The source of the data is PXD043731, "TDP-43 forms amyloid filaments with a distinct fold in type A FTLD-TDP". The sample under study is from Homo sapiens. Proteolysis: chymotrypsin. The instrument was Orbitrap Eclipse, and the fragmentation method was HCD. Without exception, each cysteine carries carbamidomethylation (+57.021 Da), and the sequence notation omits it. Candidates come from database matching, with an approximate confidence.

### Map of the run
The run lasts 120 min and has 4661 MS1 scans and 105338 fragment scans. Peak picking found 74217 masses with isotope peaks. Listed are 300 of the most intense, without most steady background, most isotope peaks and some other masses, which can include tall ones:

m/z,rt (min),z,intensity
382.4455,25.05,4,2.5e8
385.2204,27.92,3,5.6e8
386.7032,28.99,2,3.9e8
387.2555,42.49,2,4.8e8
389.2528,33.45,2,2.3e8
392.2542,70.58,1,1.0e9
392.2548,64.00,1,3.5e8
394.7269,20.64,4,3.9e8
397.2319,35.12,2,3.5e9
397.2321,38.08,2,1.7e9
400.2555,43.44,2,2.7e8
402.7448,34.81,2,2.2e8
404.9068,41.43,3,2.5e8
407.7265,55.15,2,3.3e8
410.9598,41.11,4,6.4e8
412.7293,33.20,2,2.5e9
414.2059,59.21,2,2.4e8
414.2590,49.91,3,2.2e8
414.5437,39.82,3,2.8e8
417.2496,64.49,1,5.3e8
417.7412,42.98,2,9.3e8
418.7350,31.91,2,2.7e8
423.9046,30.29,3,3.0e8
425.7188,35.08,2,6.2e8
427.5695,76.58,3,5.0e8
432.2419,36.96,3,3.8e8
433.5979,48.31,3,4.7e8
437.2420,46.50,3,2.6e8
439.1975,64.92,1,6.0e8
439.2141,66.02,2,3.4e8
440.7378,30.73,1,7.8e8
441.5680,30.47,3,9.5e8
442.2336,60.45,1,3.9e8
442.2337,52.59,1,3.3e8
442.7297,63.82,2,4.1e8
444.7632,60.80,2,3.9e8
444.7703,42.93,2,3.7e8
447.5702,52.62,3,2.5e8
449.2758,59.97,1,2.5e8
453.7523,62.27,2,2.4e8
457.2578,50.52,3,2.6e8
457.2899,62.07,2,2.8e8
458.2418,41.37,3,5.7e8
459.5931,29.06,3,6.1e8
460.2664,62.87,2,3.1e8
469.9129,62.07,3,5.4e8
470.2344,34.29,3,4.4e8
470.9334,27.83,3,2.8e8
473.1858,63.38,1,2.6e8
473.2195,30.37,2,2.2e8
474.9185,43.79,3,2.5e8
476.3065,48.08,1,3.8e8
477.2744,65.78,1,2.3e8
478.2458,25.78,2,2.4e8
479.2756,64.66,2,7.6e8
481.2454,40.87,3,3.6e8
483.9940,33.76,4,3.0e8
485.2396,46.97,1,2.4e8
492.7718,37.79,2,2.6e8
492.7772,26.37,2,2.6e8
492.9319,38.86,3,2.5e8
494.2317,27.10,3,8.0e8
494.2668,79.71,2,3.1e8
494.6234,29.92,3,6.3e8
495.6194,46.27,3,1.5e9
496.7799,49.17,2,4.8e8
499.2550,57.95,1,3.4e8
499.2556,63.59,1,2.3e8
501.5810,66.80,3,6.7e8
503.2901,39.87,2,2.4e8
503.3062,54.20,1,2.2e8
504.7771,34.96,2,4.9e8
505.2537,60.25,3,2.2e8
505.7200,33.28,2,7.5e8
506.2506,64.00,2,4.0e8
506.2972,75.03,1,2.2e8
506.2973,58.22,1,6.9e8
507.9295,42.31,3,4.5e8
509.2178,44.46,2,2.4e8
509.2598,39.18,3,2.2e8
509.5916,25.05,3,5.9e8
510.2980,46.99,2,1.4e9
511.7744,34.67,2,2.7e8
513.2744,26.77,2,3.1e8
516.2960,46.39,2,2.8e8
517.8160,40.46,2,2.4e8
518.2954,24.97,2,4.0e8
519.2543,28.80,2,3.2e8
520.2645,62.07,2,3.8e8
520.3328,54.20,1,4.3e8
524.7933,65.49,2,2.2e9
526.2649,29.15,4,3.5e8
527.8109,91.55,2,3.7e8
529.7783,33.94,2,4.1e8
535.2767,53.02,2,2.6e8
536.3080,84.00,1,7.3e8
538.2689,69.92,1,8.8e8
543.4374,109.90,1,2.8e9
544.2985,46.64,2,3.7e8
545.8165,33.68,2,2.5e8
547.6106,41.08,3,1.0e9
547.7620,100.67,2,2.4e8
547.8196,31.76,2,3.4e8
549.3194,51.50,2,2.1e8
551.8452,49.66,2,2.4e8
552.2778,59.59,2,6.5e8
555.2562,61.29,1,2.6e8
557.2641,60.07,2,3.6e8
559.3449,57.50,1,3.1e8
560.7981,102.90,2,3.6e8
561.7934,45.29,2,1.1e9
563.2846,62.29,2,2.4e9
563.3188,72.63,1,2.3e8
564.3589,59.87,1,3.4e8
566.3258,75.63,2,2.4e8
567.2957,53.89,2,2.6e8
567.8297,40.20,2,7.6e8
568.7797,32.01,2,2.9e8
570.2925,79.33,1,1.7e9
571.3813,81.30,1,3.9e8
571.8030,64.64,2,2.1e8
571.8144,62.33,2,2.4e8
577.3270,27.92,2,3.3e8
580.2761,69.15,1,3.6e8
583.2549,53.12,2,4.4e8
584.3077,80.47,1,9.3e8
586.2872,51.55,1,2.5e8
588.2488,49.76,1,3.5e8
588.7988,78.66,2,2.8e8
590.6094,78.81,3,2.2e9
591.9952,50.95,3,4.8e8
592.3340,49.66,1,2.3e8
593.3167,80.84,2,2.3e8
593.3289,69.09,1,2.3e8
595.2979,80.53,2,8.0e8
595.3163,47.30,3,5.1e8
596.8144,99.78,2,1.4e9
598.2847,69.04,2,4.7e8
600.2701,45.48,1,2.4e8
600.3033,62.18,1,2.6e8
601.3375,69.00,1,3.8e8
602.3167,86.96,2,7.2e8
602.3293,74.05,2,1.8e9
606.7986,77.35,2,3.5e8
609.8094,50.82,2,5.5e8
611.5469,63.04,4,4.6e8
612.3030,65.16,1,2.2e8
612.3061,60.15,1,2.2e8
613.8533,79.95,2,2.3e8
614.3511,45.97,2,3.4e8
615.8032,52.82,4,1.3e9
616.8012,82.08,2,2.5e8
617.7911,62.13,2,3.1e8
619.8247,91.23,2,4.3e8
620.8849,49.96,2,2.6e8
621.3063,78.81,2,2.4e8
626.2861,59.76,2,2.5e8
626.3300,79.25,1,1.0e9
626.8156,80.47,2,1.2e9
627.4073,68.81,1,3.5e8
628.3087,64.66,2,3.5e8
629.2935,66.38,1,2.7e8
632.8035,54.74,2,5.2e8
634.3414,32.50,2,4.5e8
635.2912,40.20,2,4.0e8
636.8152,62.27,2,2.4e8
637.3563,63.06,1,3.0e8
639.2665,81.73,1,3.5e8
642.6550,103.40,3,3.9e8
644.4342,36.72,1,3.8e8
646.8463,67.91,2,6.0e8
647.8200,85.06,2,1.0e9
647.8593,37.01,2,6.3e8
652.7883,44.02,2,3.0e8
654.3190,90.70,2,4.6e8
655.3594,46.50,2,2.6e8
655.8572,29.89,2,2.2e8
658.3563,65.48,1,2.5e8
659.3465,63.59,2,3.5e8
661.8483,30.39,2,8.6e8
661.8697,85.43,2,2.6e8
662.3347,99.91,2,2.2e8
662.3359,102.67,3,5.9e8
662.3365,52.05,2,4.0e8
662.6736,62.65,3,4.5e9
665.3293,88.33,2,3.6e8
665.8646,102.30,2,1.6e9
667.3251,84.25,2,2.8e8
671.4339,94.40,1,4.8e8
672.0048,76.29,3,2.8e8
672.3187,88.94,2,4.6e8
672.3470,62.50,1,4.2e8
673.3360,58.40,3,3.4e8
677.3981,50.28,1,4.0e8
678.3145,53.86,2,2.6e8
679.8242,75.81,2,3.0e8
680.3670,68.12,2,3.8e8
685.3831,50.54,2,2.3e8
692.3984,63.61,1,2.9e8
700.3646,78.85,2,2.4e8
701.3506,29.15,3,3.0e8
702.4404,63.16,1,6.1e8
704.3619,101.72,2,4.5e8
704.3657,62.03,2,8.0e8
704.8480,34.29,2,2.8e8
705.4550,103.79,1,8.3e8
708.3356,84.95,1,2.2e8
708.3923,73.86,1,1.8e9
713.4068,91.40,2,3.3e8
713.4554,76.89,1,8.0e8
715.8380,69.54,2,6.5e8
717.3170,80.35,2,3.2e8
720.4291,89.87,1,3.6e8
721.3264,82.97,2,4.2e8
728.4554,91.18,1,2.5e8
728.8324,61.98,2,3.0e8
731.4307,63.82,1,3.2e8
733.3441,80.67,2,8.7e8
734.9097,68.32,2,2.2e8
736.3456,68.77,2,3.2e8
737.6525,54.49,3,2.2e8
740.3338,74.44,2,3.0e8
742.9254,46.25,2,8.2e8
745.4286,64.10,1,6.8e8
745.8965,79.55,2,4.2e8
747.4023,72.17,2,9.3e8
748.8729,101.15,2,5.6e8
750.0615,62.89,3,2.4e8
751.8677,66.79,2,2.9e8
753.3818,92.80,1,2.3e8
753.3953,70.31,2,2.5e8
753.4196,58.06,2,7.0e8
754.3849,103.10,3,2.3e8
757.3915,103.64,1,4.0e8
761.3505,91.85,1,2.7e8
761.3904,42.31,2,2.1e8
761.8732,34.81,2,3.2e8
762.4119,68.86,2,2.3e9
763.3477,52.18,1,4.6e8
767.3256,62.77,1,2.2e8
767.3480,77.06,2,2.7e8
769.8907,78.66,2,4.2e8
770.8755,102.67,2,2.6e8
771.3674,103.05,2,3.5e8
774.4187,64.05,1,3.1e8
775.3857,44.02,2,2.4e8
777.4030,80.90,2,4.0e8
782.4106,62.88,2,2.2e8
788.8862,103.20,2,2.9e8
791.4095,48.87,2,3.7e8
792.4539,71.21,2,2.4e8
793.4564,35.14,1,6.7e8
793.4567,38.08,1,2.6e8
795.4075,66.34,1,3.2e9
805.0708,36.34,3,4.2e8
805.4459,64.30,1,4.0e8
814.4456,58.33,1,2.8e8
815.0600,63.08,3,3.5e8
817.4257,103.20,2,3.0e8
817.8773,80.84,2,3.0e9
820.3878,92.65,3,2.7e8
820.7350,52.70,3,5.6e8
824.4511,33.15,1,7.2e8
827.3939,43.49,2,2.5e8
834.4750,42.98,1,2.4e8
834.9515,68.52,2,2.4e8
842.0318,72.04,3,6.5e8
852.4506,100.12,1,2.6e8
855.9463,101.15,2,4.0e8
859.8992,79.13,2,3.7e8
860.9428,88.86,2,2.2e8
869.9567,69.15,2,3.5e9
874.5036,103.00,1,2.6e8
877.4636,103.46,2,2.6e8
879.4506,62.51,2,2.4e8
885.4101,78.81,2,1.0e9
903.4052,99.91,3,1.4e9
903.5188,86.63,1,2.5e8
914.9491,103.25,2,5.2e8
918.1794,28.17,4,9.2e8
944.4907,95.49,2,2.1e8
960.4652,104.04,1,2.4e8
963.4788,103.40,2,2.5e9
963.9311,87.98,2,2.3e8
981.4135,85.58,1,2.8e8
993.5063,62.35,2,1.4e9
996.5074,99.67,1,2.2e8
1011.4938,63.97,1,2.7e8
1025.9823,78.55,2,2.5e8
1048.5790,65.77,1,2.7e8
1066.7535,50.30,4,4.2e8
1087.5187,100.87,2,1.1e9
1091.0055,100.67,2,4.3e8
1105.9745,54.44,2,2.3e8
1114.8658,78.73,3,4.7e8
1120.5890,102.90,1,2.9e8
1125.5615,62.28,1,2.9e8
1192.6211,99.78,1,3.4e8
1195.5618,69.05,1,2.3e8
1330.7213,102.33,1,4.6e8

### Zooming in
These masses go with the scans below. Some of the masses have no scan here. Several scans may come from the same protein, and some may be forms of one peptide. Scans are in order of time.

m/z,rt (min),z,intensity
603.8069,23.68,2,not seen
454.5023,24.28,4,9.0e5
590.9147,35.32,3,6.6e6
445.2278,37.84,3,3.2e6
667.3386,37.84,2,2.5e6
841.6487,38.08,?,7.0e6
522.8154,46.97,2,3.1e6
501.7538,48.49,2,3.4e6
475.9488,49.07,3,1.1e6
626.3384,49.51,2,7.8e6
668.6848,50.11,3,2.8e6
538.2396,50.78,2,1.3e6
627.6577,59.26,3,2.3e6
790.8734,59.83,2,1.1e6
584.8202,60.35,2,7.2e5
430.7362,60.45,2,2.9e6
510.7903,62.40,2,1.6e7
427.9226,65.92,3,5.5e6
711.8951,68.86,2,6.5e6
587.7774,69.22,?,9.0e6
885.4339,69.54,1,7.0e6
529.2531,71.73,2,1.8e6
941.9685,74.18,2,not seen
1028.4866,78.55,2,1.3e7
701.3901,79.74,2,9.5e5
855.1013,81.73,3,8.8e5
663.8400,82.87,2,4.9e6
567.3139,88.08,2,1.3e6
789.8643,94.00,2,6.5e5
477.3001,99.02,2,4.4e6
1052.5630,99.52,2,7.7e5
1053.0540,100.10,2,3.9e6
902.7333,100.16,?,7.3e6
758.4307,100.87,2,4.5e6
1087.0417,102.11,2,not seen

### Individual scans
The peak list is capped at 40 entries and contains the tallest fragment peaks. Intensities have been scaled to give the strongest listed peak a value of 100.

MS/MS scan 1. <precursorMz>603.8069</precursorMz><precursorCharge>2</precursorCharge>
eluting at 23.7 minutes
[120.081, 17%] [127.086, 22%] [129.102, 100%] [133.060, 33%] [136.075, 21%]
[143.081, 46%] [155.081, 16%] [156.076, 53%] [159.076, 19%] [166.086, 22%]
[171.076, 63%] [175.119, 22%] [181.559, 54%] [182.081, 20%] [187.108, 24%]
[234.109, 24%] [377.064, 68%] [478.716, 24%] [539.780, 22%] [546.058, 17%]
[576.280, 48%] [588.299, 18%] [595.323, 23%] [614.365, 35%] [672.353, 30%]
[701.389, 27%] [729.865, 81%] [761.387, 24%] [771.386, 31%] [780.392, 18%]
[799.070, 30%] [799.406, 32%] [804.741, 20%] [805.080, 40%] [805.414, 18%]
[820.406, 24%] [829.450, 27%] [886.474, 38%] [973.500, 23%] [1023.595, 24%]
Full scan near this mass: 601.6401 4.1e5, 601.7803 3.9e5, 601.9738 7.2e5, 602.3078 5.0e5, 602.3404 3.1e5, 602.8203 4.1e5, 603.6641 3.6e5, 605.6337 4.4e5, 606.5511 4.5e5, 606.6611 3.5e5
Fragment ions: y1 = 133.060 | y2 = 234.109 | b6 = 614.365 | b7 = 701.389 | b8 = 829.450 | b9 = 886.474 | b10 = 973.500
Peptide call: RSLGSLSQGSTN
Est. probability: 99%
Protein: Rap guanine nucleotide exchange factor 2 (RAPGEF2, Q9Y4G8) (or a close relative)

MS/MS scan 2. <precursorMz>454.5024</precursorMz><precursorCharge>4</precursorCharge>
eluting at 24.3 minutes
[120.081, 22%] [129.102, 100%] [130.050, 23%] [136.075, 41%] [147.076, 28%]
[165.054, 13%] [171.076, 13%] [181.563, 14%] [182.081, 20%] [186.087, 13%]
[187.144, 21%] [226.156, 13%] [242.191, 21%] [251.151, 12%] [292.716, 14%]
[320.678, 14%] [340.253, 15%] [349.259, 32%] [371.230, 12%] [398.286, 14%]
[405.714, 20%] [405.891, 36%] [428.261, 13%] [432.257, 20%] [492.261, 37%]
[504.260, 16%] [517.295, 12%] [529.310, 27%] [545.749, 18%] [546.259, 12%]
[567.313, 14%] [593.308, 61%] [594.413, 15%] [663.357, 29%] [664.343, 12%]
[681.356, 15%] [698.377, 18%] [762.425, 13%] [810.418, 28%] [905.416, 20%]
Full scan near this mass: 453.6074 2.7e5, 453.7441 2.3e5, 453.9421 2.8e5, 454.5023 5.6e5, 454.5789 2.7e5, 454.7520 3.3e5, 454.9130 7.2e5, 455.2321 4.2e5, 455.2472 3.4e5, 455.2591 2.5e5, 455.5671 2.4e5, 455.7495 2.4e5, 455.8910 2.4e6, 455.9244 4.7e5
Fragment ions: y1 = 182.081 | y4 = 504.260 | y8 = 905.416 | y10++ = 545.749 | b3 = 398.286 | b5-H2O = 594.413 | imm. Y = 136.075
Peptide call: LRKITIGQGNTEKGHY
Est. probability: 90%
Protein: Monofunctional C1-tetrahydrofolate synthase, mitochondrial (MTHFD1L, Q6UB35)

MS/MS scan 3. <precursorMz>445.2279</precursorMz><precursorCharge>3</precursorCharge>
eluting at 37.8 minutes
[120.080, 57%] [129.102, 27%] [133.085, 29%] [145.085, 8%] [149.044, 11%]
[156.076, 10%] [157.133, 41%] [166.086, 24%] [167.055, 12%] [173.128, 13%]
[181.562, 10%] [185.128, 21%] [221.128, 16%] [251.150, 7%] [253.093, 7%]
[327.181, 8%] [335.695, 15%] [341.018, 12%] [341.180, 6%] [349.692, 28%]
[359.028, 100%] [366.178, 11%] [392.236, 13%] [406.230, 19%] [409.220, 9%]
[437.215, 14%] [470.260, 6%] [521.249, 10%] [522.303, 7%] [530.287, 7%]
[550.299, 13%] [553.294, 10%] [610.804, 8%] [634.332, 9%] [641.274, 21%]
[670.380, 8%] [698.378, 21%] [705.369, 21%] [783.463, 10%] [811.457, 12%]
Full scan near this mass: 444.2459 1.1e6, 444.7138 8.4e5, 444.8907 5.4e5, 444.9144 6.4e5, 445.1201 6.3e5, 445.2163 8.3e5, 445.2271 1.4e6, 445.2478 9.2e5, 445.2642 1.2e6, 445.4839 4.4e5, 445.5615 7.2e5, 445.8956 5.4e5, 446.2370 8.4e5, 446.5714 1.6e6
Fragment ions: y1 = 166.086 | b4 = 530.287 | b6 = 698.378 | b6++ = 349.692 | b7 = 811.457 | b7++ = 406.230 | b8++ = 470.260 | b6-NH3++ = 341.180 | a6 = 670.380 | a7 = 783.463 | imm. F = 120.080
Peptide call: KMRNPAIQNDF
Est. probability: 99%
Protein: CYFIP-related Rac1 interactor A (CYRIA, Q9H0Q0)

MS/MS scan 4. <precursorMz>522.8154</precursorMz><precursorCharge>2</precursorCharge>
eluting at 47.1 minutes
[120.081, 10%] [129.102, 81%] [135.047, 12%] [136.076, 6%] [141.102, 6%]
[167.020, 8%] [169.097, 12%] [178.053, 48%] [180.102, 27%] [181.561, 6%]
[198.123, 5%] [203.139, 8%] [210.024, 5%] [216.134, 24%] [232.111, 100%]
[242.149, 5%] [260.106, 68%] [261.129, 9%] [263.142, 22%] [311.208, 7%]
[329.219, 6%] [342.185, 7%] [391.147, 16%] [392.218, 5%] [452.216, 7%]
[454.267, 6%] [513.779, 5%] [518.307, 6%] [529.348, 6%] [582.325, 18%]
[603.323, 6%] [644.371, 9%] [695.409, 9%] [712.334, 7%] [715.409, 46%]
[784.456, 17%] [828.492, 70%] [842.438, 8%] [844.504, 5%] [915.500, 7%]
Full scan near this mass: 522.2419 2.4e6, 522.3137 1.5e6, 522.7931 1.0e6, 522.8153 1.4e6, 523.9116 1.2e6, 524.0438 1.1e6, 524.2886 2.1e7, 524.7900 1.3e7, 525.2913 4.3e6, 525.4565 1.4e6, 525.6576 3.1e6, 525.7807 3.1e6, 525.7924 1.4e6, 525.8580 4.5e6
Fragment ions: y4 = 529.348 | y5 = 644.371 | y6 = 715.409 | y7 = 828.492 | b2 = 216.134 | b3 = 329.219 | y2-H2O = 242.149 | b2-H2O = 198.123 | b3-H2O = 311.208
Peptide call: SKLADRIQL as its M+1 isotope
Est. probability: 99%
Protein: Rap guanine nucleotide exchange factor 2 (RAPGEF2, Q9Y4G8) (or a close relative)

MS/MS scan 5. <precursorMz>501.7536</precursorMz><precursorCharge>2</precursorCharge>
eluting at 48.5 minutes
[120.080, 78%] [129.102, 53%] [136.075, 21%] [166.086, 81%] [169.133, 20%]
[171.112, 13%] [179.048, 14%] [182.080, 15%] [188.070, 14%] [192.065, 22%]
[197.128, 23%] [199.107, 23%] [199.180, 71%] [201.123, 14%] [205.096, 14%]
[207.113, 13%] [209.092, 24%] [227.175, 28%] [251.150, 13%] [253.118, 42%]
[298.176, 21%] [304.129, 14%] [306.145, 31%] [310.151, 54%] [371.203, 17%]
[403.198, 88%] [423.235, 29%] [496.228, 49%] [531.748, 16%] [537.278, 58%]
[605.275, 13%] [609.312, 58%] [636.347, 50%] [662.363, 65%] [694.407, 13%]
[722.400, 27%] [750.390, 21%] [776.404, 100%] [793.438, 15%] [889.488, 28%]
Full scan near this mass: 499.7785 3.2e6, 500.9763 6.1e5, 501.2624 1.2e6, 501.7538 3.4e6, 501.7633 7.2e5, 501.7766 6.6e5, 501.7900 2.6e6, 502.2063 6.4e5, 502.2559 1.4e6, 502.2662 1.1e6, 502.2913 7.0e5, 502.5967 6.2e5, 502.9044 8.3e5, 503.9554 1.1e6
Fragment ions: y1 = 166.086 | y2 = 253.118 | b3 = 310.151 | b4 = 423.235 | b5 = 537.278 | b6 = 636.347 | b7 = 750.390 | imm. F = 120.080
Peptide call: TAHLNVNSF
Est. probability: 99%
Protein: Monofunctional C1-tetrahydrofolate synthase, mitochondrial (MTHFD1L, Q6UB35)

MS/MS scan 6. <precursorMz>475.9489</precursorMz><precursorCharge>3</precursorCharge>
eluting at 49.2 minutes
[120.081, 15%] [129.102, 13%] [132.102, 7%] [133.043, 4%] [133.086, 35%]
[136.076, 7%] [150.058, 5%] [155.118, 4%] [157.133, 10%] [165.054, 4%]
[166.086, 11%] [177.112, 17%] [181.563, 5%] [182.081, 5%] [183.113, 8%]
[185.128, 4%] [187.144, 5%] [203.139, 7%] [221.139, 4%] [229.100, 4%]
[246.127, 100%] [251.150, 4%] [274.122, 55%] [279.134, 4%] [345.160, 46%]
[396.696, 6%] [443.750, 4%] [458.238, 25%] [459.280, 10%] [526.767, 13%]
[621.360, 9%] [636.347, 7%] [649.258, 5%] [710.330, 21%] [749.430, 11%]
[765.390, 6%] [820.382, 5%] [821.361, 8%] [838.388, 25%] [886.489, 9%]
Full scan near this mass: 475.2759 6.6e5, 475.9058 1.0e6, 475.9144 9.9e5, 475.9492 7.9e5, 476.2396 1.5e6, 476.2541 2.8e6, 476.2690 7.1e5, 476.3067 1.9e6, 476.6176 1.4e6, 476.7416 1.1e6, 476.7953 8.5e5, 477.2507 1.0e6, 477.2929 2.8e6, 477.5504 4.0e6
Fragment ions: y1 = 166.086 | y7 = 749.430 | y8 = 886.489 | y8++ = 443.750 | y11++ = 621.360 | b2 = 185.128 | a2 = 157.133 | imm. F = 120.081
Peptide call: AIKNIHGVRTGLF
Est. probability: 90%
Protein: Dynamin-2 (DNM2, P50570)

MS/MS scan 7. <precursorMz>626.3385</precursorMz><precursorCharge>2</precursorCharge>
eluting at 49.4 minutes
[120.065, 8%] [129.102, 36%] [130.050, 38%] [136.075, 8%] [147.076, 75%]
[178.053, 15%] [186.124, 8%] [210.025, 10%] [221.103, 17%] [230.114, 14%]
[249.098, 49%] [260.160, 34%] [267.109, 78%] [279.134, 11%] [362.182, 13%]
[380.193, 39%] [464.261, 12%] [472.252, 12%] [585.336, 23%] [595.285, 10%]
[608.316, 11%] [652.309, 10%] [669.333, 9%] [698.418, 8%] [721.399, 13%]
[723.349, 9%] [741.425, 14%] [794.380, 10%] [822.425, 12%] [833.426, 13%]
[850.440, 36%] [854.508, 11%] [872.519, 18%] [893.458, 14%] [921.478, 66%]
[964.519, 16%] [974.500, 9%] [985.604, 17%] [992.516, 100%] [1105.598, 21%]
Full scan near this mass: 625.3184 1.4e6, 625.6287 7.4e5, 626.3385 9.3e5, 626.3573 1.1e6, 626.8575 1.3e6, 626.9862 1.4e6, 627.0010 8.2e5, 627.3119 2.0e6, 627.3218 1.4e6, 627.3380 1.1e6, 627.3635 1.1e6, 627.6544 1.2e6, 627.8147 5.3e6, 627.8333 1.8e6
Fragment ions: y1 = 147.076 | y2 = 260.160 | b5 = 464.261 | b7 = 608.316 | b8 = 721.399 | b9 = 850.440 | b10 = 921.478 | b11 = 992.516 | b12 = 1105.598 | y1-NH3 = 130.050 | b11-H2O = 974.500 | a11 = 964.519
Peptide call: VVGAHGSLEAALQ
Est. probability: 99%
Protein: Monofunctional C1-tetrahydrofolate synthase, mitochondrial (MTHFD1L, Q6UB35)

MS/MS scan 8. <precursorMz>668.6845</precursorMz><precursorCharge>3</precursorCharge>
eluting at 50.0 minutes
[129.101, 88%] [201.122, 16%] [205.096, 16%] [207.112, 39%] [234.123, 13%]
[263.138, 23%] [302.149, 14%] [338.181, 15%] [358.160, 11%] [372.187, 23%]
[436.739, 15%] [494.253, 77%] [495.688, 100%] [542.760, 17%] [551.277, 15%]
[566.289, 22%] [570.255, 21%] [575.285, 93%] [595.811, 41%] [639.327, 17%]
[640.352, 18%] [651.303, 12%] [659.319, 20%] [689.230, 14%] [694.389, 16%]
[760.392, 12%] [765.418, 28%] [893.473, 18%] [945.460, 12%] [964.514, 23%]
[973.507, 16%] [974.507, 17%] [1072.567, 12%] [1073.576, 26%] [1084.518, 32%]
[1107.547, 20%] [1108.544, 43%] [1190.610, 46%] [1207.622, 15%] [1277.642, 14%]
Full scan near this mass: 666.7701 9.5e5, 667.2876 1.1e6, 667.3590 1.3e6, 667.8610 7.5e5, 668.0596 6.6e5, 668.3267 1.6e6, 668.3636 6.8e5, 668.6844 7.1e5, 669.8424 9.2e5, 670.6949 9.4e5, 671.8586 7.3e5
Fragment ions: y2 = 338.181 | y4 = 566.289 | y5 = 694.389 | y6 = 765.418 | y7 = 893.473 | y8 = 964.514 | y10 = 1190.610 | y10++ = 595.811 | y11 = 1277.642 | y11++ = 639.327 | y13++ = 760.392 | b4 = 372.187 | internal-DIE = 358.160
Peptide call: GAKDIELSPEAQAKIDRY
Est. probability: 99%
Protein: Monofunctional C1-tetrahydrofolate synthase, mitochondrial (MTHFD1L, Q6UB35)

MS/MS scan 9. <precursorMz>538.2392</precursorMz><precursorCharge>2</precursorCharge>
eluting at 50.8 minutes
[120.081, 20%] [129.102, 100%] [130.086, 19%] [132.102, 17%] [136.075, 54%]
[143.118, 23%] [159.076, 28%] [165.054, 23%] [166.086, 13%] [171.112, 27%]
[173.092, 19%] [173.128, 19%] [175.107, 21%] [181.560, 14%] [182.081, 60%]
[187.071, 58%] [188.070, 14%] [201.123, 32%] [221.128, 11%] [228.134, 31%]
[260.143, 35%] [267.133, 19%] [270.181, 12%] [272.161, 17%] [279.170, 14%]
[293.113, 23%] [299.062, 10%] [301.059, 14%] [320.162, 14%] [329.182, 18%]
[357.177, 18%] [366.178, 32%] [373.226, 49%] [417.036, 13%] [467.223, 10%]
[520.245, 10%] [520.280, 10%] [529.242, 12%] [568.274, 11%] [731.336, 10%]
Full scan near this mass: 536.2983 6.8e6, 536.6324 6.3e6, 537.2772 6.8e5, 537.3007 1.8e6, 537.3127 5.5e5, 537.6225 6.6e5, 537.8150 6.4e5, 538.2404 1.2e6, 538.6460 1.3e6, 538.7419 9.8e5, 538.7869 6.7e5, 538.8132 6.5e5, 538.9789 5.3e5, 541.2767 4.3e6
Fragment ions: y1 = 182.081 | b5 = 568.274 | b6 = 731.336 | b6++ = 366.178 | a2 = 175.107 | parent-H2O++ = 529.242 | internal-TDLH = 467.223 | imm. Y = 136.075
Peptide call: TTDLHYYY
Est. probability: 90%
Protein: Ceramide synthase 6 (CERS6, Q6ZMG9)

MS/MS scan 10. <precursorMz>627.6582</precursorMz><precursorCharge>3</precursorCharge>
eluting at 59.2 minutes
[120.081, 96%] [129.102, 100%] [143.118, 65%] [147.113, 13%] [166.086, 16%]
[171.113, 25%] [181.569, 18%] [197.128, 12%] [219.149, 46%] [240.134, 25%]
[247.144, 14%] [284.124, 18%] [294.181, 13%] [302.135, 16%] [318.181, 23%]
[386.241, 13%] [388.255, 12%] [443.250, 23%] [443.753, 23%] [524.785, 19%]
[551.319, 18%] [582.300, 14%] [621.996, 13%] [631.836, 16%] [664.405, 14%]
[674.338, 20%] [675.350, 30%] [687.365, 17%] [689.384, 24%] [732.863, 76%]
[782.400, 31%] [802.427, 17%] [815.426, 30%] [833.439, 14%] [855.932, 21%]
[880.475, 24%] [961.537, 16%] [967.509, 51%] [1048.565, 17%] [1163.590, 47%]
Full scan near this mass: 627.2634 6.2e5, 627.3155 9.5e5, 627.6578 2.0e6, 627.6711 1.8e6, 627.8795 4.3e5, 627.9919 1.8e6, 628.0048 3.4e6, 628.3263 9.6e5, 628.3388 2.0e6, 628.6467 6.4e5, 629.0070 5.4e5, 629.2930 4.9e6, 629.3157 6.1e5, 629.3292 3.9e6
Fragment ions: y1 = 147.113 | y4 = 388.255 | y7 = 689.384 | y10 = 961.537 | y11 = 1048.565 | y11++ = 524.785 | y12 = 1163.590 | y12++ = 582.300 | y13++ = 631.836 | y14++ = 675.350 | y15++ = 732.863 | y16++ = 782.400 | y17++ = 855.932 | b2 = 171.113 | b3 = 318.181 | y1-H2O = 129.102 | y9-H2O++ = 443.753 | a2 = 143.118 | internal-FV-CO = 219.149 | internal-FV = 247.144 | internal-VDS-H2O = 284.124 | internal-VDS = 302.135 | imm. F = 120.081
Peptide call: GIFVDSVDSGSKATEAGLK
Est. probability: 99%
Protein: Rap guanine nucleotide exchange factor 2 (RAPGEF2, Q9Y4G8)

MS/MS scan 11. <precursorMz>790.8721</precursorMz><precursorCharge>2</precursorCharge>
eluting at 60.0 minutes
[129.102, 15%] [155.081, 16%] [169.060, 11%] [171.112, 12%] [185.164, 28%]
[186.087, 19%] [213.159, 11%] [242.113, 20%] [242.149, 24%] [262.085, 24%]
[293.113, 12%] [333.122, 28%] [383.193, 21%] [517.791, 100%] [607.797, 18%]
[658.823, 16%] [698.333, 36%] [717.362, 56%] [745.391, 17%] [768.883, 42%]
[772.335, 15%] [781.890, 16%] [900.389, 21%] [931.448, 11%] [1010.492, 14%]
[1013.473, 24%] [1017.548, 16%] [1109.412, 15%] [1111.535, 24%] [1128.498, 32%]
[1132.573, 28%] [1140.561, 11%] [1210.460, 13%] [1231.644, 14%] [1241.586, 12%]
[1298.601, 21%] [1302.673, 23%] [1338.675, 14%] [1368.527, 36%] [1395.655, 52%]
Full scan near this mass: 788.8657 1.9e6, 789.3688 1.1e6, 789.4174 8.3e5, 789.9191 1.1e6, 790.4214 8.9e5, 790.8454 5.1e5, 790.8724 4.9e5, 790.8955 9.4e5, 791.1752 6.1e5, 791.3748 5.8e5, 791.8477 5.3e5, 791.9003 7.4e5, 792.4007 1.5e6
Fragment ions: y6 = 772.335 | y7 = 900.389 | y8 = 1013.473 | y9 = 1128.498 | y10 = 1241.586 | y11 = 1298.601 | y12 = 1395.655 | y12++ = 698.333 | b2 = 186.087 | y2-H2O = 293.113 | b2-NH3 = 169.060 | internal-PGLD = 383.193
Peptide call: GQPGLDIQSRSMEY
Est. probability: 99%
Protein: Sprouty-related, EVH1 domain-containing protein 1 (SPRED1, Q7Z699)

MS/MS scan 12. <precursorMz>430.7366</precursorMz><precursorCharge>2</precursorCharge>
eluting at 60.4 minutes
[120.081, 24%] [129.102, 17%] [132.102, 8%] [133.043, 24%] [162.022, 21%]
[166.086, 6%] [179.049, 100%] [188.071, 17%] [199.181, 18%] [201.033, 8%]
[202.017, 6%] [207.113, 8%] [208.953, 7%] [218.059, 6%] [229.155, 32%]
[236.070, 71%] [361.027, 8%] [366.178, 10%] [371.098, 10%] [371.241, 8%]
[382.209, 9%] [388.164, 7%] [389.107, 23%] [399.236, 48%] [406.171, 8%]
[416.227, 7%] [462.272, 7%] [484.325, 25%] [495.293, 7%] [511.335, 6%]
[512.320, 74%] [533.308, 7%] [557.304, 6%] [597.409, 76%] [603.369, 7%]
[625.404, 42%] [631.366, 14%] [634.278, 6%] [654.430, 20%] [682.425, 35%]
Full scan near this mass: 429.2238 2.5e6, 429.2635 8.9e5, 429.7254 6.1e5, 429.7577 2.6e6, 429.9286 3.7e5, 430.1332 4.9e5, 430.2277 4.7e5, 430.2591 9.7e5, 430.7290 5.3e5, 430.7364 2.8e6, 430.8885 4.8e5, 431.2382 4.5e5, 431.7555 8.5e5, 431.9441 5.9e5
Fragment ions: y1 = 179.049 | y2 = 236.070 | b3 = 399.236 | b4 = 512.320 | b5 = 625.404 | b6 = 682.425 | y2-H2O = 218.059 | b3-NH3 = 382.209 | b4-NH3 = 495.293 | a3 = 371.241 | a4 = 484.325 | a5 = 597.409 | a6 = 654.430 | imm. C(cam) = 133.043
Peptide call: RLELLGC
Est. probability: 99%
Protein: Lactadherin (MFGE8, Q08431)

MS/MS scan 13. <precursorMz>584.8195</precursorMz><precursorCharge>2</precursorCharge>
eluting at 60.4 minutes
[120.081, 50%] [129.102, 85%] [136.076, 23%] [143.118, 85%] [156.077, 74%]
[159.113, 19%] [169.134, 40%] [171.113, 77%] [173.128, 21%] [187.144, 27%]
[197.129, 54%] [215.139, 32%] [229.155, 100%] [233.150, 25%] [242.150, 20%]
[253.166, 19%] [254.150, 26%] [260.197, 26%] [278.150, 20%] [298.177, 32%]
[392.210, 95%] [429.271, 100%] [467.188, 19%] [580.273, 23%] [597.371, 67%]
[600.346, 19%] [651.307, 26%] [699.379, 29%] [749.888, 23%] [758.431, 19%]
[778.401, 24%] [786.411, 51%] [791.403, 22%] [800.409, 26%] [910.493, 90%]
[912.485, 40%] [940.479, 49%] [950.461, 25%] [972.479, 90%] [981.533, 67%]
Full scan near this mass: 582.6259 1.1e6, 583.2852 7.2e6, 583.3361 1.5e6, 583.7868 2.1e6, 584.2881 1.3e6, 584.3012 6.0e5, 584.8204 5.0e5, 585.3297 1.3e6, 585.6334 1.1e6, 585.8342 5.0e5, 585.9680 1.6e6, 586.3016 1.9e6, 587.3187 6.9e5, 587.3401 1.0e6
Fragment ions: y2 = 229.155 | b7 = 699.379 | b10 = 940.479 | y3-H2O = 298.177 | b2-NH3 = 253.166 | a10 = 912.485
Peptide call: RLDSGLGPGSPL
Est. probability: 60%
Protein: Isoform 4 of Serine/threonine-protein kinase WNK1 (WNK1, Q9H4A3-5) (or a close relative), if the peptide is right

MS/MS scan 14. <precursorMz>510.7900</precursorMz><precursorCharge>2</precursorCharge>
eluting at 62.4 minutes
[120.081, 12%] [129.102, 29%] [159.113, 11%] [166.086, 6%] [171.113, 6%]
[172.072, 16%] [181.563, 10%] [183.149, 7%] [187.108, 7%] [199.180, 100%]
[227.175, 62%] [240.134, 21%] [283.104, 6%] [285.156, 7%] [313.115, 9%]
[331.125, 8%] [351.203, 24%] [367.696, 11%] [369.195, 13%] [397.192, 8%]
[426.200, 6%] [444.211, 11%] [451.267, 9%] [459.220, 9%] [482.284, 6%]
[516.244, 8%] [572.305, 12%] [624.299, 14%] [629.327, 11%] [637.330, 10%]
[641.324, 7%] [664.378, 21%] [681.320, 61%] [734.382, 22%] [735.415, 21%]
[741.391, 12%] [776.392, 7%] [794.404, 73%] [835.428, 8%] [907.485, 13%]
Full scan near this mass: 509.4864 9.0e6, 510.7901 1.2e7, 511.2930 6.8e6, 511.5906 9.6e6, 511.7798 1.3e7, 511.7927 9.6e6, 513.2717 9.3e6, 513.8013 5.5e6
Fragment ions: y1 = 166.086 | y3 = 351.203 | y6 = 624.299 | y7 = 681.320 | y8 = 794.404 | y9 = 907.485 | b2 = 227.175 | y8-H2O = 776.392 | a2 = 199.180 | internal-LG = 171.113 | internal-GGSE = 331.125 | imm. F = 120.081
Peptide call: ILLGGSEKGF
Est. probability: 99%
Protein: Rap guanine nucleotide exchange factor 2 (RAPGEF2, Q9Y4G8)

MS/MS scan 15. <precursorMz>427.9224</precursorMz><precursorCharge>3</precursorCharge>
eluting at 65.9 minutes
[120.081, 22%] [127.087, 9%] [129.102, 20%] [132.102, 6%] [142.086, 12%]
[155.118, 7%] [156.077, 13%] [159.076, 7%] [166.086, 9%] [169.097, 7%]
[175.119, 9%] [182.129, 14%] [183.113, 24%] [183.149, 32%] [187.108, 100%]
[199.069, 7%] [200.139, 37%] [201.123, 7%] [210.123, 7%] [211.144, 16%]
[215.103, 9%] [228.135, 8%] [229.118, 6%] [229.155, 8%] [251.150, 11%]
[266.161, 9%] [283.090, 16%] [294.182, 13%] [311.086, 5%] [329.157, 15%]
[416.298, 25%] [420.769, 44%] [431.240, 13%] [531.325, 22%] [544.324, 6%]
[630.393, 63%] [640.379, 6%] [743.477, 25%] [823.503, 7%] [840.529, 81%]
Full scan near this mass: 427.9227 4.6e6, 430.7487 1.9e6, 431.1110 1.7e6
Fragment ions: y1 = 175.119 | y3 = 416.298 | y4 = 531.325 | y5 = 630.393 | y6 = 743.477 | y7 = 840.529 | y7++ = 420.769 | b2 = 215.103 | y3-NH3++ = 200.139 | y7-NH3 = 823.503 | a2 = 187.108 | internal-PI-CO = 183.149 | internal-PI = 211.144 | internal-VQ = 228.135
Peptide call: DVQVPIVDKIR
Est. probability: 99%
Protein: Monofunctional C1-tetrahydrofolate synthase, mitochondrial (MTHFD1L, Q6UB35)

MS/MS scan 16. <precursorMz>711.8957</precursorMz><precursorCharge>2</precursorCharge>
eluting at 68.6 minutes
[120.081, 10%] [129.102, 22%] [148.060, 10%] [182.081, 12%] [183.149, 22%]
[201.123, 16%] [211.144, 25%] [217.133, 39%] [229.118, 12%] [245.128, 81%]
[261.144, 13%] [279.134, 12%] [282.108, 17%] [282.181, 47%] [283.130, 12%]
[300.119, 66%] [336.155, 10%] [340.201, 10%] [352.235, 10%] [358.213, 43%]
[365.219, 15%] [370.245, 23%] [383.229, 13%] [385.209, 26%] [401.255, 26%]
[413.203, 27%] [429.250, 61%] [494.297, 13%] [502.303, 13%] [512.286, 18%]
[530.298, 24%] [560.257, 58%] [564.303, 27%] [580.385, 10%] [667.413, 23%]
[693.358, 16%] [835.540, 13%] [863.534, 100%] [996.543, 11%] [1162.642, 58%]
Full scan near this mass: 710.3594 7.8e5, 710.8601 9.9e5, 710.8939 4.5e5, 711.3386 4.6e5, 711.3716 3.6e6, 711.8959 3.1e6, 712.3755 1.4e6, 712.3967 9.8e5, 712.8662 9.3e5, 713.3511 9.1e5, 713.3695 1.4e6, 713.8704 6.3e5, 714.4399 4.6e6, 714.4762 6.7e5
Fragment ions: y1 = 148.060 | y2 = 261.144 | y5 = 560.257 | b3 = 370.245 | b5 = 580.385 | b6 = 667.413 | b8 = 863.534 | b11 = 1162.642 | b3-H2O = 352.235 | a8 = 835.540 | internal-PSD-H2O = 282.108 | internal-PSD = 300.119 | internal-PSDI = 413.203 | internal-PLSPV = 494.297
Peptide call: KLQPLSPVPSDIE
Est. probability: 99%
Protein: Monofunctional C1-tetrahydrofolate synthase, mitochondrial (MTHFD1L, Q6UB35)

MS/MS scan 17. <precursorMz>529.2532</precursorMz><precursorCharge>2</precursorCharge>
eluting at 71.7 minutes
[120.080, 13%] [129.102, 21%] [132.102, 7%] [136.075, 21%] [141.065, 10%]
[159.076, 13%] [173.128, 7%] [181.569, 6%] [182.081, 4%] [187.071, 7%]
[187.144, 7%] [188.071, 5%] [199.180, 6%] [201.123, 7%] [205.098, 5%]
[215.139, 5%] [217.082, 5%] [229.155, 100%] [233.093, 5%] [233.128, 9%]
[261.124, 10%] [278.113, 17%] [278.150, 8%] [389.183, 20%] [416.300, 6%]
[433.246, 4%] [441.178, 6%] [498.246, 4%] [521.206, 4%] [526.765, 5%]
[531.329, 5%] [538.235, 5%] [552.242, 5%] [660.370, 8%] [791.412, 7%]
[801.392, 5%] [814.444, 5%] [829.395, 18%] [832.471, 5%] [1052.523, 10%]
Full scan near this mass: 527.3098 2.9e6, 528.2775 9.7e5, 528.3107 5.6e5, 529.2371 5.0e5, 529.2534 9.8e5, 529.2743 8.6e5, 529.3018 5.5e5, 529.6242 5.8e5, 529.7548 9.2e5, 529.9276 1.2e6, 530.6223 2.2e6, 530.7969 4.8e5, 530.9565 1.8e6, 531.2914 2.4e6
Fragment ions: y1 = 132.102 | y2 = 229.155 | b2 = 278.113 | b3 = 441.178 | b4 = 538.235 | b4-NH3 = 521.206 | internal-PYQ = 389.183 | internal-YPYQ = 552.242 | imm. Y = 136.075
Peptide call: YNYPYQPL
Est. probability: 80%
Protein: Ceramide synthase 6 (CERS6, Q6ZMG9), if the peptide is right

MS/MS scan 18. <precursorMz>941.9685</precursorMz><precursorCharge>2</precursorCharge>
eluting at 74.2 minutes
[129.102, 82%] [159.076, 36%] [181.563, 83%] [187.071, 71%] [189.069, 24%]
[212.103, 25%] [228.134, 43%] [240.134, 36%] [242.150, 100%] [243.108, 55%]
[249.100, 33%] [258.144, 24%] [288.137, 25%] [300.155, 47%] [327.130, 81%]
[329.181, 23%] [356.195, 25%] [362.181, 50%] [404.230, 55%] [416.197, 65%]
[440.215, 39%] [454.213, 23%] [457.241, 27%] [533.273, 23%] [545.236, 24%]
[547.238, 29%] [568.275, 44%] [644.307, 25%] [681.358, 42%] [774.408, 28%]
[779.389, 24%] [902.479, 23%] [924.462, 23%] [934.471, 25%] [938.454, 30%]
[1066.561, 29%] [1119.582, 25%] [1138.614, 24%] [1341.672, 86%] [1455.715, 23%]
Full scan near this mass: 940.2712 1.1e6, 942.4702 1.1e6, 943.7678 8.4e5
Fragment ions: y3 = 404.230 | y4 = 533.273 | y6 = 774.408 | y7 = 902.479 | y11 = 1341.672 | y12 = 1455.715 | b2 = 187.071 | b3 = 300.155 | y5-NH3 = 644.307 | a2 = 159.076 | internal-PND = 327.130 | internal-EKA = 329.181 | internal-IQN = 356.195 | internal-PNDI = 440.215 | internal-QEKA = 457.241 | internal-PNDIQ = 568.275 | internal-PNDIQL = 681.358
Peptide call: DAIQNPNDIQLQEKAW
Est. probability: 99%
Protein: CYFIP-related Rac1 interactor A (CYRIA, Q9H0Q0)

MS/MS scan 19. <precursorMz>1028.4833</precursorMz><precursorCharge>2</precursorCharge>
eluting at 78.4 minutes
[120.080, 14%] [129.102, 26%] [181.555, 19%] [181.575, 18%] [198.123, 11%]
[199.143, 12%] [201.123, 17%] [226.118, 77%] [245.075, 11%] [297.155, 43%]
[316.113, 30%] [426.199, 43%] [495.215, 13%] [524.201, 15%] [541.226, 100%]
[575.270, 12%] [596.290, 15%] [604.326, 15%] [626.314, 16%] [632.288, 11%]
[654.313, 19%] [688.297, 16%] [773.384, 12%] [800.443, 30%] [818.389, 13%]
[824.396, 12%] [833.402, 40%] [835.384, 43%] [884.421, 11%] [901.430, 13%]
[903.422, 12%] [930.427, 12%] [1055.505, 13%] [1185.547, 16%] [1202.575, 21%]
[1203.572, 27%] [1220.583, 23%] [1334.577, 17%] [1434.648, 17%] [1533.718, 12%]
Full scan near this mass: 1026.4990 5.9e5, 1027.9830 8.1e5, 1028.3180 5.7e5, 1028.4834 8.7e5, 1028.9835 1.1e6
Fragment ions: y7 = 835.384 | b8 = 901.430 | b11 = 1220.583 | b6-NH3 = 626.314 | b10-H2O = 1055.505 | b11-H2O = 1202.575 | b11-NH3 = 1203.572 | imm. F = 120.080
Peptide call: ADLKNTEEATFPQAEDLY as its M+1 isotope
Est. probability: 60%
Protein: Ceramide synthase 6 (CERS6, Q6ZMG9), if the peptide is right

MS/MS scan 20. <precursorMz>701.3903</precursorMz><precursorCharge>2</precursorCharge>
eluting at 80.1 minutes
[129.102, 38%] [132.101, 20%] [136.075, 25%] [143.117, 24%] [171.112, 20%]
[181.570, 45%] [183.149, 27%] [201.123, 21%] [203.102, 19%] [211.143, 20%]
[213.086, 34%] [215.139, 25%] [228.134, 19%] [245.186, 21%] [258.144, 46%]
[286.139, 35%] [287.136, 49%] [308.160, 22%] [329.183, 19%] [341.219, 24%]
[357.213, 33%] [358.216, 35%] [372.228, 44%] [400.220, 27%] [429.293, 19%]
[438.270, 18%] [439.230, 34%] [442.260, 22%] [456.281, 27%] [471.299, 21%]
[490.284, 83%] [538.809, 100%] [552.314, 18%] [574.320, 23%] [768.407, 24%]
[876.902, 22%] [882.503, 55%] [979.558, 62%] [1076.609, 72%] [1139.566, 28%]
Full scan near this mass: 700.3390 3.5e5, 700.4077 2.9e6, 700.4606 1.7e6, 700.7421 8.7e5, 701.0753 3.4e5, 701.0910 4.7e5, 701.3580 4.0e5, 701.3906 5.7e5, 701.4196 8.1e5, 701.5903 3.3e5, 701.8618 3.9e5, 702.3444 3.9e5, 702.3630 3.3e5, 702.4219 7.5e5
Fragment ions: no ion series assigned
Peptide call: no confident match

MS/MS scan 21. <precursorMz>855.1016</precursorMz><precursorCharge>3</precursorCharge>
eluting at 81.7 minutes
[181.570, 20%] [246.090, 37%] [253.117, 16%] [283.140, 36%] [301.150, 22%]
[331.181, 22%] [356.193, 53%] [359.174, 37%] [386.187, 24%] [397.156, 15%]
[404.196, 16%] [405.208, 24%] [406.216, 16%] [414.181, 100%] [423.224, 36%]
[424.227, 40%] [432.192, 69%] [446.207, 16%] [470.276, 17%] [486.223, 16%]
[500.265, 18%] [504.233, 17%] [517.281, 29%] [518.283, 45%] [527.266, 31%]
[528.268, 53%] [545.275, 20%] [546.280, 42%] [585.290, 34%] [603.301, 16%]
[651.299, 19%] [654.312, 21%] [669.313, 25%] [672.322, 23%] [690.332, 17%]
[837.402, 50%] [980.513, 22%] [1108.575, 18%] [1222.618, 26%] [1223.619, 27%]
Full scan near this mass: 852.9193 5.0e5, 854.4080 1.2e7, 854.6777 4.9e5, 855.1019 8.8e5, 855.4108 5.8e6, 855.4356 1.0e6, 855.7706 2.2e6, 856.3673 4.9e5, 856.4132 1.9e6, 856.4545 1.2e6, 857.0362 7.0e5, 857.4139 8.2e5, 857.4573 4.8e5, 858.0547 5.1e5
Fragment ions: b4 = 283.140 | b10 = 980.513 | b11 = 1108.575 | b12 = 1222.618 | b11-NH3++ = 546.280 | b12-NH3++ = 603.301 | b12 isotope = 1223.619
Peptide call: GAGPEIRDAIQNPNDIQLQEKAW
Est. probability: 35%
Protein: CYFIP-related Rac1 interactor A (CYRIA, Q9H0Q0), if the peptide is right

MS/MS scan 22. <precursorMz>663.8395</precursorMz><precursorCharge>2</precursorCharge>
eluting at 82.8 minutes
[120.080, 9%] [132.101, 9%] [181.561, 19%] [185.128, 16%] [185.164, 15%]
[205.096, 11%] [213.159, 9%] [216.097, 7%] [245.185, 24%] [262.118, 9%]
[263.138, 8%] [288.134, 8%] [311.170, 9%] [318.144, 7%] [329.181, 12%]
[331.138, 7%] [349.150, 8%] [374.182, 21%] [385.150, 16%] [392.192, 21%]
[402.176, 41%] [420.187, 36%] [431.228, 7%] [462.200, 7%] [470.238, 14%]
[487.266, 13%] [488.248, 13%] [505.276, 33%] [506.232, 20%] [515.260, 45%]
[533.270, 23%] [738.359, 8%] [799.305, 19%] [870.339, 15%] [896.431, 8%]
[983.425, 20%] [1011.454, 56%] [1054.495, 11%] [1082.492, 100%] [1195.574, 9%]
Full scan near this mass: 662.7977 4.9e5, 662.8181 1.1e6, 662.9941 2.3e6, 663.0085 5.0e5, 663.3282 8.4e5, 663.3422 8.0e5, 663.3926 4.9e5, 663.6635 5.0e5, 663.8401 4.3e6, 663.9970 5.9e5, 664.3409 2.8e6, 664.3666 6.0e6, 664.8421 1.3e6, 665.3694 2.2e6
Fragment ions: y1 = 132.101 | y2 = 245.185 | b2 = 213.159 | b6 = 738.359 | b8 = 896.431 | b9 = 1011.454 | b9++ = 506.232 | b10 = 1082.492 | b11 = 1195.574 | a2 = 185.164 | a10 = 1054.495
Peptide call: VLCLHDSADALL
Est. probability: 99%
Protein: Ceramide synthase 6 (CERS6, Q6ZMG9)

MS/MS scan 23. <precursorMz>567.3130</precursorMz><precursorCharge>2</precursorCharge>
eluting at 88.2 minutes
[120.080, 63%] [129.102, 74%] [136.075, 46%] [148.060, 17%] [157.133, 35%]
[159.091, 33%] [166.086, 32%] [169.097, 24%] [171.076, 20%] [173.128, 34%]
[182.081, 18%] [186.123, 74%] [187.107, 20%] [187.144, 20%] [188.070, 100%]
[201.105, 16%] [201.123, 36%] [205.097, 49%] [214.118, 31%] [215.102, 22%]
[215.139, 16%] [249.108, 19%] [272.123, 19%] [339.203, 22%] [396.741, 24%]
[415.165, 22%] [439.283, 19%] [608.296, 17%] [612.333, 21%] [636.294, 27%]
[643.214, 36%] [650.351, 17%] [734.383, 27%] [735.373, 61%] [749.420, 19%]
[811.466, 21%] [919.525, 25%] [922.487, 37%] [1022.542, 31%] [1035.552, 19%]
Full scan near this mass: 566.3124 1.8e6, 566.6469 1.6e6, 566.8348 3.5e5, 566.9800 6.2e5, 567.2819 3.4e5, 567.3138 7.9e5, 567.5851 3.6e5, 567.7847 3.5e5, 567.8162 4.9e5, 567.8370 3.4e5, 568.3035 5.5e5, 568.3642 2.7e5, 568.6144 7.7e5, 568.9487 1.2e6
Fragment ions: y5 = 650.351 | y6 = 749.420 | y8 = 919.525 | b2 = 215.102 | b3 = 272.123 | a2 = 187.107 | imm. F = 120.080
Peptide call: VDGLVNFEKL
Est. probability: 85%
Protein: Rap guanine nucleotide exchange factor 2 (RAPGEF2, Q9Y4G8) (or a close relative)

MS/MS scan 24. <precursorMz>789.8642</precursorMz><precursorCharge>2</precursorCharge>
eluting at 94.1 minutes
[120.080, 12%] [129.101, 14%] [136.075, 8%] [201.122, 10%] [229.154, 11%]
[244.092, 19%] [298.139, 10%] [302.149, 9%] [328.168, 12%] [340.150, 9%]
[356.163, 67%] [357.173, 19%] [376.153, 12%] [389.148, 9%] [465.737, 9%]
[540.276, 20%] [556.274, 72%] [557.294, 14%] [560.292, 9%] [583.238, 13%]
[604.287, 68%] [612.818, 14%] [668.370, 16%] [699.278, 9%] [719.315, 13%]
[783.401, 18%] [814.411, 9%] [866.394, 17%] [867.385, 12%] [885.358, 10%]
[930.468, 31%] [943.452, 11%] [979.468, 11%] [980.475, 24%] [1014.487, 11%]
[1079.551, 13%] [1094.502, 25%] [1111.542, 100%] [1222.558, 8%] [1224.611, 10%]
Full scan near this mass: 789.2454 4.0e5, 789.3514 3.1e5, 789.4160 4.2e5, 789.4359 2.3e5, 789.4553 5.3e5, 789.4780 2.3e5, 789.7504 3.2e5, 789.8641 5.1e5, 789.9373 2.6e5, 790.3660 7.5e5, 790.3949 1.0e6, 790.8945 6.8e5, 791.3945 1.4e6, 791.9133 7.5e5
Fragment ions: y5 = 604.287 | y6 = 719.315 | y7 = 866.394 | y8 = 979.468 | y9 = 1094.502 | y10 = 1222.558 | b2 = 244.092 | b3 = 357.173 | b3-NH3 = 340.150 | b5-NH3 = 583.238 | imm. F = 120.080
Peptide call: QDLQDIFDPSRNM
Est. probability: 50%
Close rivals: QDLQDLFDPSRNM - 50%
I/L variants: identical fragment masses.
Protein: Rap guanine nucleotide exchange factor 2 (RAPGEF2, Q9Y4G8) (or a close relative)

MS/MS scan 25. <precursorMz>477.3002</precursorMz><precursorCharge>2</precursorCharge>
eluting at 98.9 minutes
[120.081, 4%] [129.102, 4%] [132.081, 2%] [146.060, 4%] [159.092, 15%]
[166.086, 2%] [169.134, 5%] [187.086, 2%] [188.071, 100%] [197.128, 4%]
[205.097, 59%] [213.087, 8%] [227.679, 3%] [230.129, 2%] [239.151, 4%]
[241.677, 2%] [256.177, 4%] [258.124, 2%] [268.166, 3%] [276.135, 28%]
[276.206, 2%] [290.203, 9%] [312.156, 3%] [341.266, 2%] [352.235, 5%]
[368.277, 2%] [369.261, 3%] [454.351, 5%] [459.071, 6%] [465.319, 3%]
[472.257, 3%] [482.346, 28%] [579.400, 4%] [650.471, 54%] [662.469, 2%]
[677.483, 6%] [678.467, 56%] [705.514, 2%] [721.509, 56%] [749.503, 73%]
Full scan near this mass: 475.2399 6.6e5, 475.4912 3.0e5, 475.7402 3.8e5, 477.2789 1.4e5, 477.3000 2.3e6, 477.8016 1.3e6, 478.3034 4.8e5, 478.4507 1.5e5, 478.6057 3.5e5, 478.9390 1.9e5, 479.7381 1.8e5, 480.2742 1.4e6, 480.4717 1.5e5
Fragment ions: y1 = 205.097 | y2 = 276.135 | y4 = 472.257 | b2 = 256.177 | b3 = 369.261 | b4 = 482.346 | b4++ = 241.677 | b5 = 579.400 | b5++ = 290.203 | b6 = 678.467 | b7 = 749.503 | y1-H2O = 187.086 | y2-H2O = 258.124 | b2-NH3 = 239.151 | b3-NH3 = 352.235 | b4-NH3 = 465.319 | a3 = 341.266 | a4 = 454.351 | a6 = 650.471 | a7 = 721.509 | internal-PV-CO = 169.134 | internal-PV = 197.128 | internal-PVA = 268.166 | imm. W = 159.092
Peptide call: VRILPVAW
Est. probability: 99%
Protein: Lactadherin (MFGE8, Q08431)

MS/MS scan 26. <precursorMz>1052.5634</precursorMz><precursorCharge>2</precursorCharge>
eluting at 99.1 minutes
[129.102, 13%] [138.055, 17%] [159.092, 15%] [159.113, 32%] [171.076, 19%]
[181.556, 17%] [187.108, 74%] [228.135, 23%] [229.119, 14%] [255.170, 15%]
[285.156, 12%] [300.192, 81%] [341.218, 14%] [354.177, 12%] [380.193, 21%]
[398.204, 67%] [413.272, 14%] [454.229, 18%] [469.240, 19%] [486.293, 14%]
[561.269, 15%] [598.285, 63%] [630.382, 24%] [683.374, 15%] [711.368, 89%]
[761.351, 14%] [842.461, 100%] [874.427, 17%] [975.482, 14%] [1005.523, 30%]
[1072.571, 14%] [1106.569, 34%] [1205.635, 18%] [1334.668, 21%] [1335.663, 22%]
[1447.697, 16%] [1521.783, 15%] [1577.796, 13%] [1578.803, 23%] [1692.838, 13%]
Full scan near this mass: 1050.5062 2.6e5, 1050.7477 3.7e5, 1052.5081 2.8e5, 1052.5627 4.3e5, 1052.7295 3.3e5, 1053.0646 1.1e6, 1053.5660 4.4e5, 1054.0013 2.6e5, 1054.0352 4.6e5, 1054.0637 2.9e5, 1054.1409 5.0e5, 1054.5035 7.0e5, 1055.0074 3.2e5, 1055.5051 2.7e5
Fragment ions: y6 = 630.382 | y8 = 842.461 | y9 = 1005.523 | y10 = 1106.569 | y11 = 1205.635 | y12 = 1334.668 | y15 = 1577.796 | b2 = 187.108 | b3 = 300.192 | b4 = 413.272 | a2 = 159.113 | internal-LN = 228.135 | internal-VE = 229.119 | internal-LNG = 285.156 | internal-ILN = 341.218 | internal-PDGK = 398.204 | internal-PDGKA = 469.240 | internal-PDGKAE = 598.285 | y12 isotope = 1335.663 | y15 isotope = 1578.803
Peptide call: SVILNGSVEVTYPDGKAEIL
Est. probability: 99%
Protein: Rap guanine nucleotide exchange factor 2 (RAPGEF2, Q9Y4G8)

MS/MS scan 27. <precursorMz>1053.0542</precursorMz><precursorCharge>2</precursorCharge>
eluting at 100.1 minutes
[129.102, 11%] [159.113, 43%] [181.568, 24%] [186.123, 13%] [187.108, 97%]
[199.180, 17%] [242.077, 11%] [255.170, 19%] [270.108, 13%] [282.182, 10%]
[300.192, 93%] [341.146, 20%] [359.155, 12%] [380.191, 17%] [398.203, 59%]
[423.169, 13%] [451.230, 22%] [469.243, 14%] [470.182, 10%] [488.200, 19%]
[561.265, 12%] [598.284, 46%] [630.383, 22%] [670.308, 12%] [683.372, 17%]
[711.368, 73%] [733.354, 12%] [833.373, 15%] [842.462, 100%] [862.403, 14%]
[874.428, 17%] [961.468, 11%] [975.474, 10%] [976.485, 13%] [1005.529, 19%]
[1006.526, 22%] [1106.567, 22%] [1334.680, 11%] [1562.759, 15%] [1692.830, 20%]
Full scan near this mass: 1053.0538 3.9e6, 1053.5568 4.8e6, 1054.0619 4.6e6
Relative to scan 26, the neutral mass is about 0.98 Da heavier. The peaks in common include that scan's b2, b3, y6, y8, y9, y10 and y12.
Fragment ions: y6 = 630.383 | y8 = 842.462 | y9 = 1005.529 | y10 = 1106.567 | y12 = 1334.680 | y16 = 1692.830 | b2 = 187.108 | b3 = 300.192 | b3-H2O = 282.182 | a2 = 159.113 | internal-GK = 186.123 | internal-PDG = 270.108 | internal-N[+0.9840]GSV = 359.155 | internal-PDGK = 398.203 | internal-PDGKA = 469.243 | internal-PDGKAE = 598.284 | y9 isotope = 1006.526
Peptide call: SVILN[+0.9840]GSVEVTYPDGKAEIL
Est. probability: 85%
Protein: Rap guanine nucleotide exchange factor 2 (RAPGEF2, Q9Y4G8)

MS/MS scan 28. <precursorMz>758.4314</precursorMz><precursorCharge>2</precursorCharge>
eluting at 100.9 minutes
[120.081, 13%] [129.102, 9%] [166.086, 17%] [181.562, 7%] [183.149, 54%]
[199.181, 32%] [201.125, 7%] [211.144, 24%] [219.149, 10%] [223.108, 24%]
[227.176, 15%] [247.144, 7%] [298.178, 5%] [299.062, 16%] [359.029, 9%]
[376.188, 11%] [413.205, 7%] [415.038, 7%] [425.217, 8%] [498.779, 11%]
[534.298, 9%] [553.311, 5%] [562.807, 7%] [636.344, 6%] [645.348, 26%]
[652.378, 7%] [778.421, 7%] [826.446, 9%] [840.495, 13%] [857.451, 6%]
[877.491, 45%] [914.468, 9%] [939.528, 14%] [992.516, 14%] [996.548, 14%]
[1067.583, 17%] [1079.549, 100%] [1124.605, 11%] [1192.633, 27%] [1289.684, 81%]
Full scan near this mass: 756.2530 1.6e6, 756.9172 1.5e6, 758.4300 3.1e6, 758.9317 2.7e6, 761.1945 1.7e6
Fragment ions: y1 = 166.086 | y2 = 223.108 | y8 = 778.421 | y9 = 877.491 | y10 = 992.516 | y11 = 1079.549 | y12 = 1192.633 | y13 = 1289.684 | y13++ = 645.348 | b2 = 227.176 | y13-H2O++ = 636.344 | a2 = 199.181 | internal-LP-CO = 183.149 | internal-IS = 201.125 | internal-LP = 211.144 | internal-PIS = 298.178 | internal-PISD = 413.205 | imm. F = 120.081
Peptide call: ILPISDVRASIGAGF
Est. probability: 99%
Protein: Monofunctional C1-tetrahydrofolate synthase, mitochondrial (MTHFD1L, Q6UB35)

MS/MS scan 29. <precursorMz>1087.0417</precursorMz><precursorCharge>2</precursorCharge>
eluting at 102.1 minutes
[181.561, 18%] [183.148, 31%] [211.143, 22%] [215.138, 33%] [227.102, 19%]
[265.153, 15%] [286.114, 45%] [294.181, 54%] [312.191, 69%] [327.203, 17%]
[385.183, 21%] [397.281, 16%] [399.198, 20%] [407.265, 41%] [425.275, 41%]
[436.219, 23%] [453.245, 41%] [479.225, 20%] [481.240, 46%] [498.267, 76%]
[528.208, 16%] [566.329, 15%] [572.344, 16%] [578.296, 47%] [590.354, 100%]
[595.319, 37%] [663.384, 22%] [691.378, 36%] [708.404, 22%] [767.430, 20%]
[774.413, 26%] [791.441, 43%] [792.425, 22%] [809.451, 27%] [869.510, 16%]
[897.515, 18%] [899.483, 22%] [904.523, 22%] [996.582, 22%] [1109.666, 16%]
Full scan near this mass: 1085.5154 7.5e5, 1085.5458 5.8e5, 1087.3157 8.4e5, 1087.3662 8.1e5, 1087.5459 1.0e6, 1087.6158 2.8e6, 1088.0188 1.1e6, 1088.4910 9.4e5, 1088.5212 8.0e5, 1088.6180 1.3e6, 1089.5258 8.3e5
Fragment ions: b9 = 897.515 | b10 = 996.582 | b11 = 1109.666
Peptide call: AVVERAGTIVLNDGEELDSW
Est. probability: 60%
Protein: Rap guanine nucleotide exchange factor 2 (RAPGEF2, Q9Y4G8), if the peptide is right

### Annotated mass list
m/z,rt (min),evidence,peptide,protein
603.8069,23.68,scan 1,RSLGSLSQGSTN,RAPGEF2 (or a close relative)
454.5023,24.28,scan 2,LRKITIGQGNTEKGHY,MTHFD1L
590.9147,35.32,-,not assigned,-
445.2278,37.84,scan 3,KMRNPAIQNDF,CYRIA
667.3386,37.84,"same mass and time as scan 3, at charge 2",KMRNPAIQNDF,CYRIA
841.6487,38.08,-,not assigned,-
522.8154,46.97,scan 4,SKLADRIQL as its M+1 isotope,RAPGEF2 (or a close relative)
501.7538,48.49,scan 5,TAHLNVNSF,MTHFD1L
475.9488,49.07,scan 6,AIKNIHGVRTGLF,DNM2
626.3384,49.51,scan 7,VVGAHGSLEAALQ,MTHFD1L
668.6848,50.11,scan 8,GAKDIELSPEAQAKIDRY,MTHFD1L
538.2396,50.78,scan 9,TTDLHYYY,CERS6
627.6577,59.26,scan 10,GIFVDSVDSGSKATEAGLK,RAPGEF2
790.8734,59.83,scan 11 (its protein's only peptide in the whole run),GQPGLDIQSRSMEY,SPRED1 (rests on one peptide)
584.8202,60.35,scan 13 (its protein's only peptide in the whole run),RLDSGLGPGSPL (uncertain),"WNK1 (or a close relative), if the peptide is right (rests on one peptide)"
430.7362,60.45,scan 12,RLELLGC,MFGE8
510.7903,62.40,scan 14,ILLGGSEKGF,RAPGEF2
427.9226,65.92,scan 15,DVQVPIVDKIR,MTHFD1L
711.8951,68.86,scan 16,KLQPLSPVPSDIE,MTHFD1L
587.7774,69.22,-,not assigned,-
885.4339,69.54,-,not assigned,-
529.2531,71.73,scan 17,YNYPYQPL (uncertain),"CERS6, if the peptide is right"
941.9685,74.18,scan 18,DAIQNPNDIQLQEKAW,CYRIA
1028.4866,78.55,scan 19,ADLKNTEEATFPQAEDLY as its M+1 isotope (uncertain),"CERS6, if the peptide is right"
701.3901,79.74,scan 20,not assigned,-
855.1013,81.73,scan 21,GAGPEIRDAIQNPNDIQLQEKAW (only a guess),"CYRIA, if the peptide is right"
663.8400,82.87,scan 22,VLCLHDSADALL,CERS6
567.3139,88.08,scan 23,VDGLVNFEKL,RAPGEF2 (or a close relative)
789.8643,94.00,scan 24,QDLQDIFDPSRNM (I or L uncertain),RAPGEF2 (or a close relative)
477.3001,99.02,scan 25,VRILPVAW,MFGE8
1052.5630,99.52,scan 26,SVILNGSVEVTYPDGKAEIL,RAPGEF2
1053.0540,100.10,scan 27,SVILN[+0.9840]GSVEVTYPDGKAEIL,RAPGEF2
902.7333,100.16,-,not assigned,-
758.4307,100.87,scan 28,ILPISDVRASIGAGF,MTHFD1L
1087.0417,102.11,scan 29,AVVERAGTIVLNDGEELDSW (uncertain),"RAPGEF2, if the peptide is right"

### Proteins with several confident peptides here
- Scans 1, 4, 10, 14, 23, 24, 26 and 27: 7 peptides of Rap guanine nucleotide exchange factor 2 (RAPGEF2, Q9Y4G8). These scans cover residues 174-193, 400-428, 673-681, 838-850, 888-897 and 929-940 of its 1499 residues. 4 of the peptides could also come from a close relative. Scan 29 may belong here too.
- Scans 2, 5, 7, 8, 15, 16 and 28: 7 peptides of Monofunctional C1-tetrahydrofolate synthase, mitochondrial (MTHFD1L, Q6UB35). These scans cover residues 225-237, 352-364, 441-449, 584-599, 860-870, 878-895 and 928-942 of its 978 residues.
- Scans 3 and 18: 2 peptides of CYFIP-related Rac1 interactor A (CYRIA, Q9H0Q0). These scans cover residues 64-79 and 145-155 of its 323 residues. Scan 21 may belong here too.
- Scans 9 and 22: 2 peptides of Ceramide synthase 6 (CERS6, Q6ZMG9). These scans cover residues 175-182 and 234-245 of its 384 residues. Scans 17 and 19 may belong here too.
- Scans 12 and 25: 2 peptides of Lactadherin (MFGE8, Q08431). These scans cover residues 367-374 and 381-387 of its 387 residues.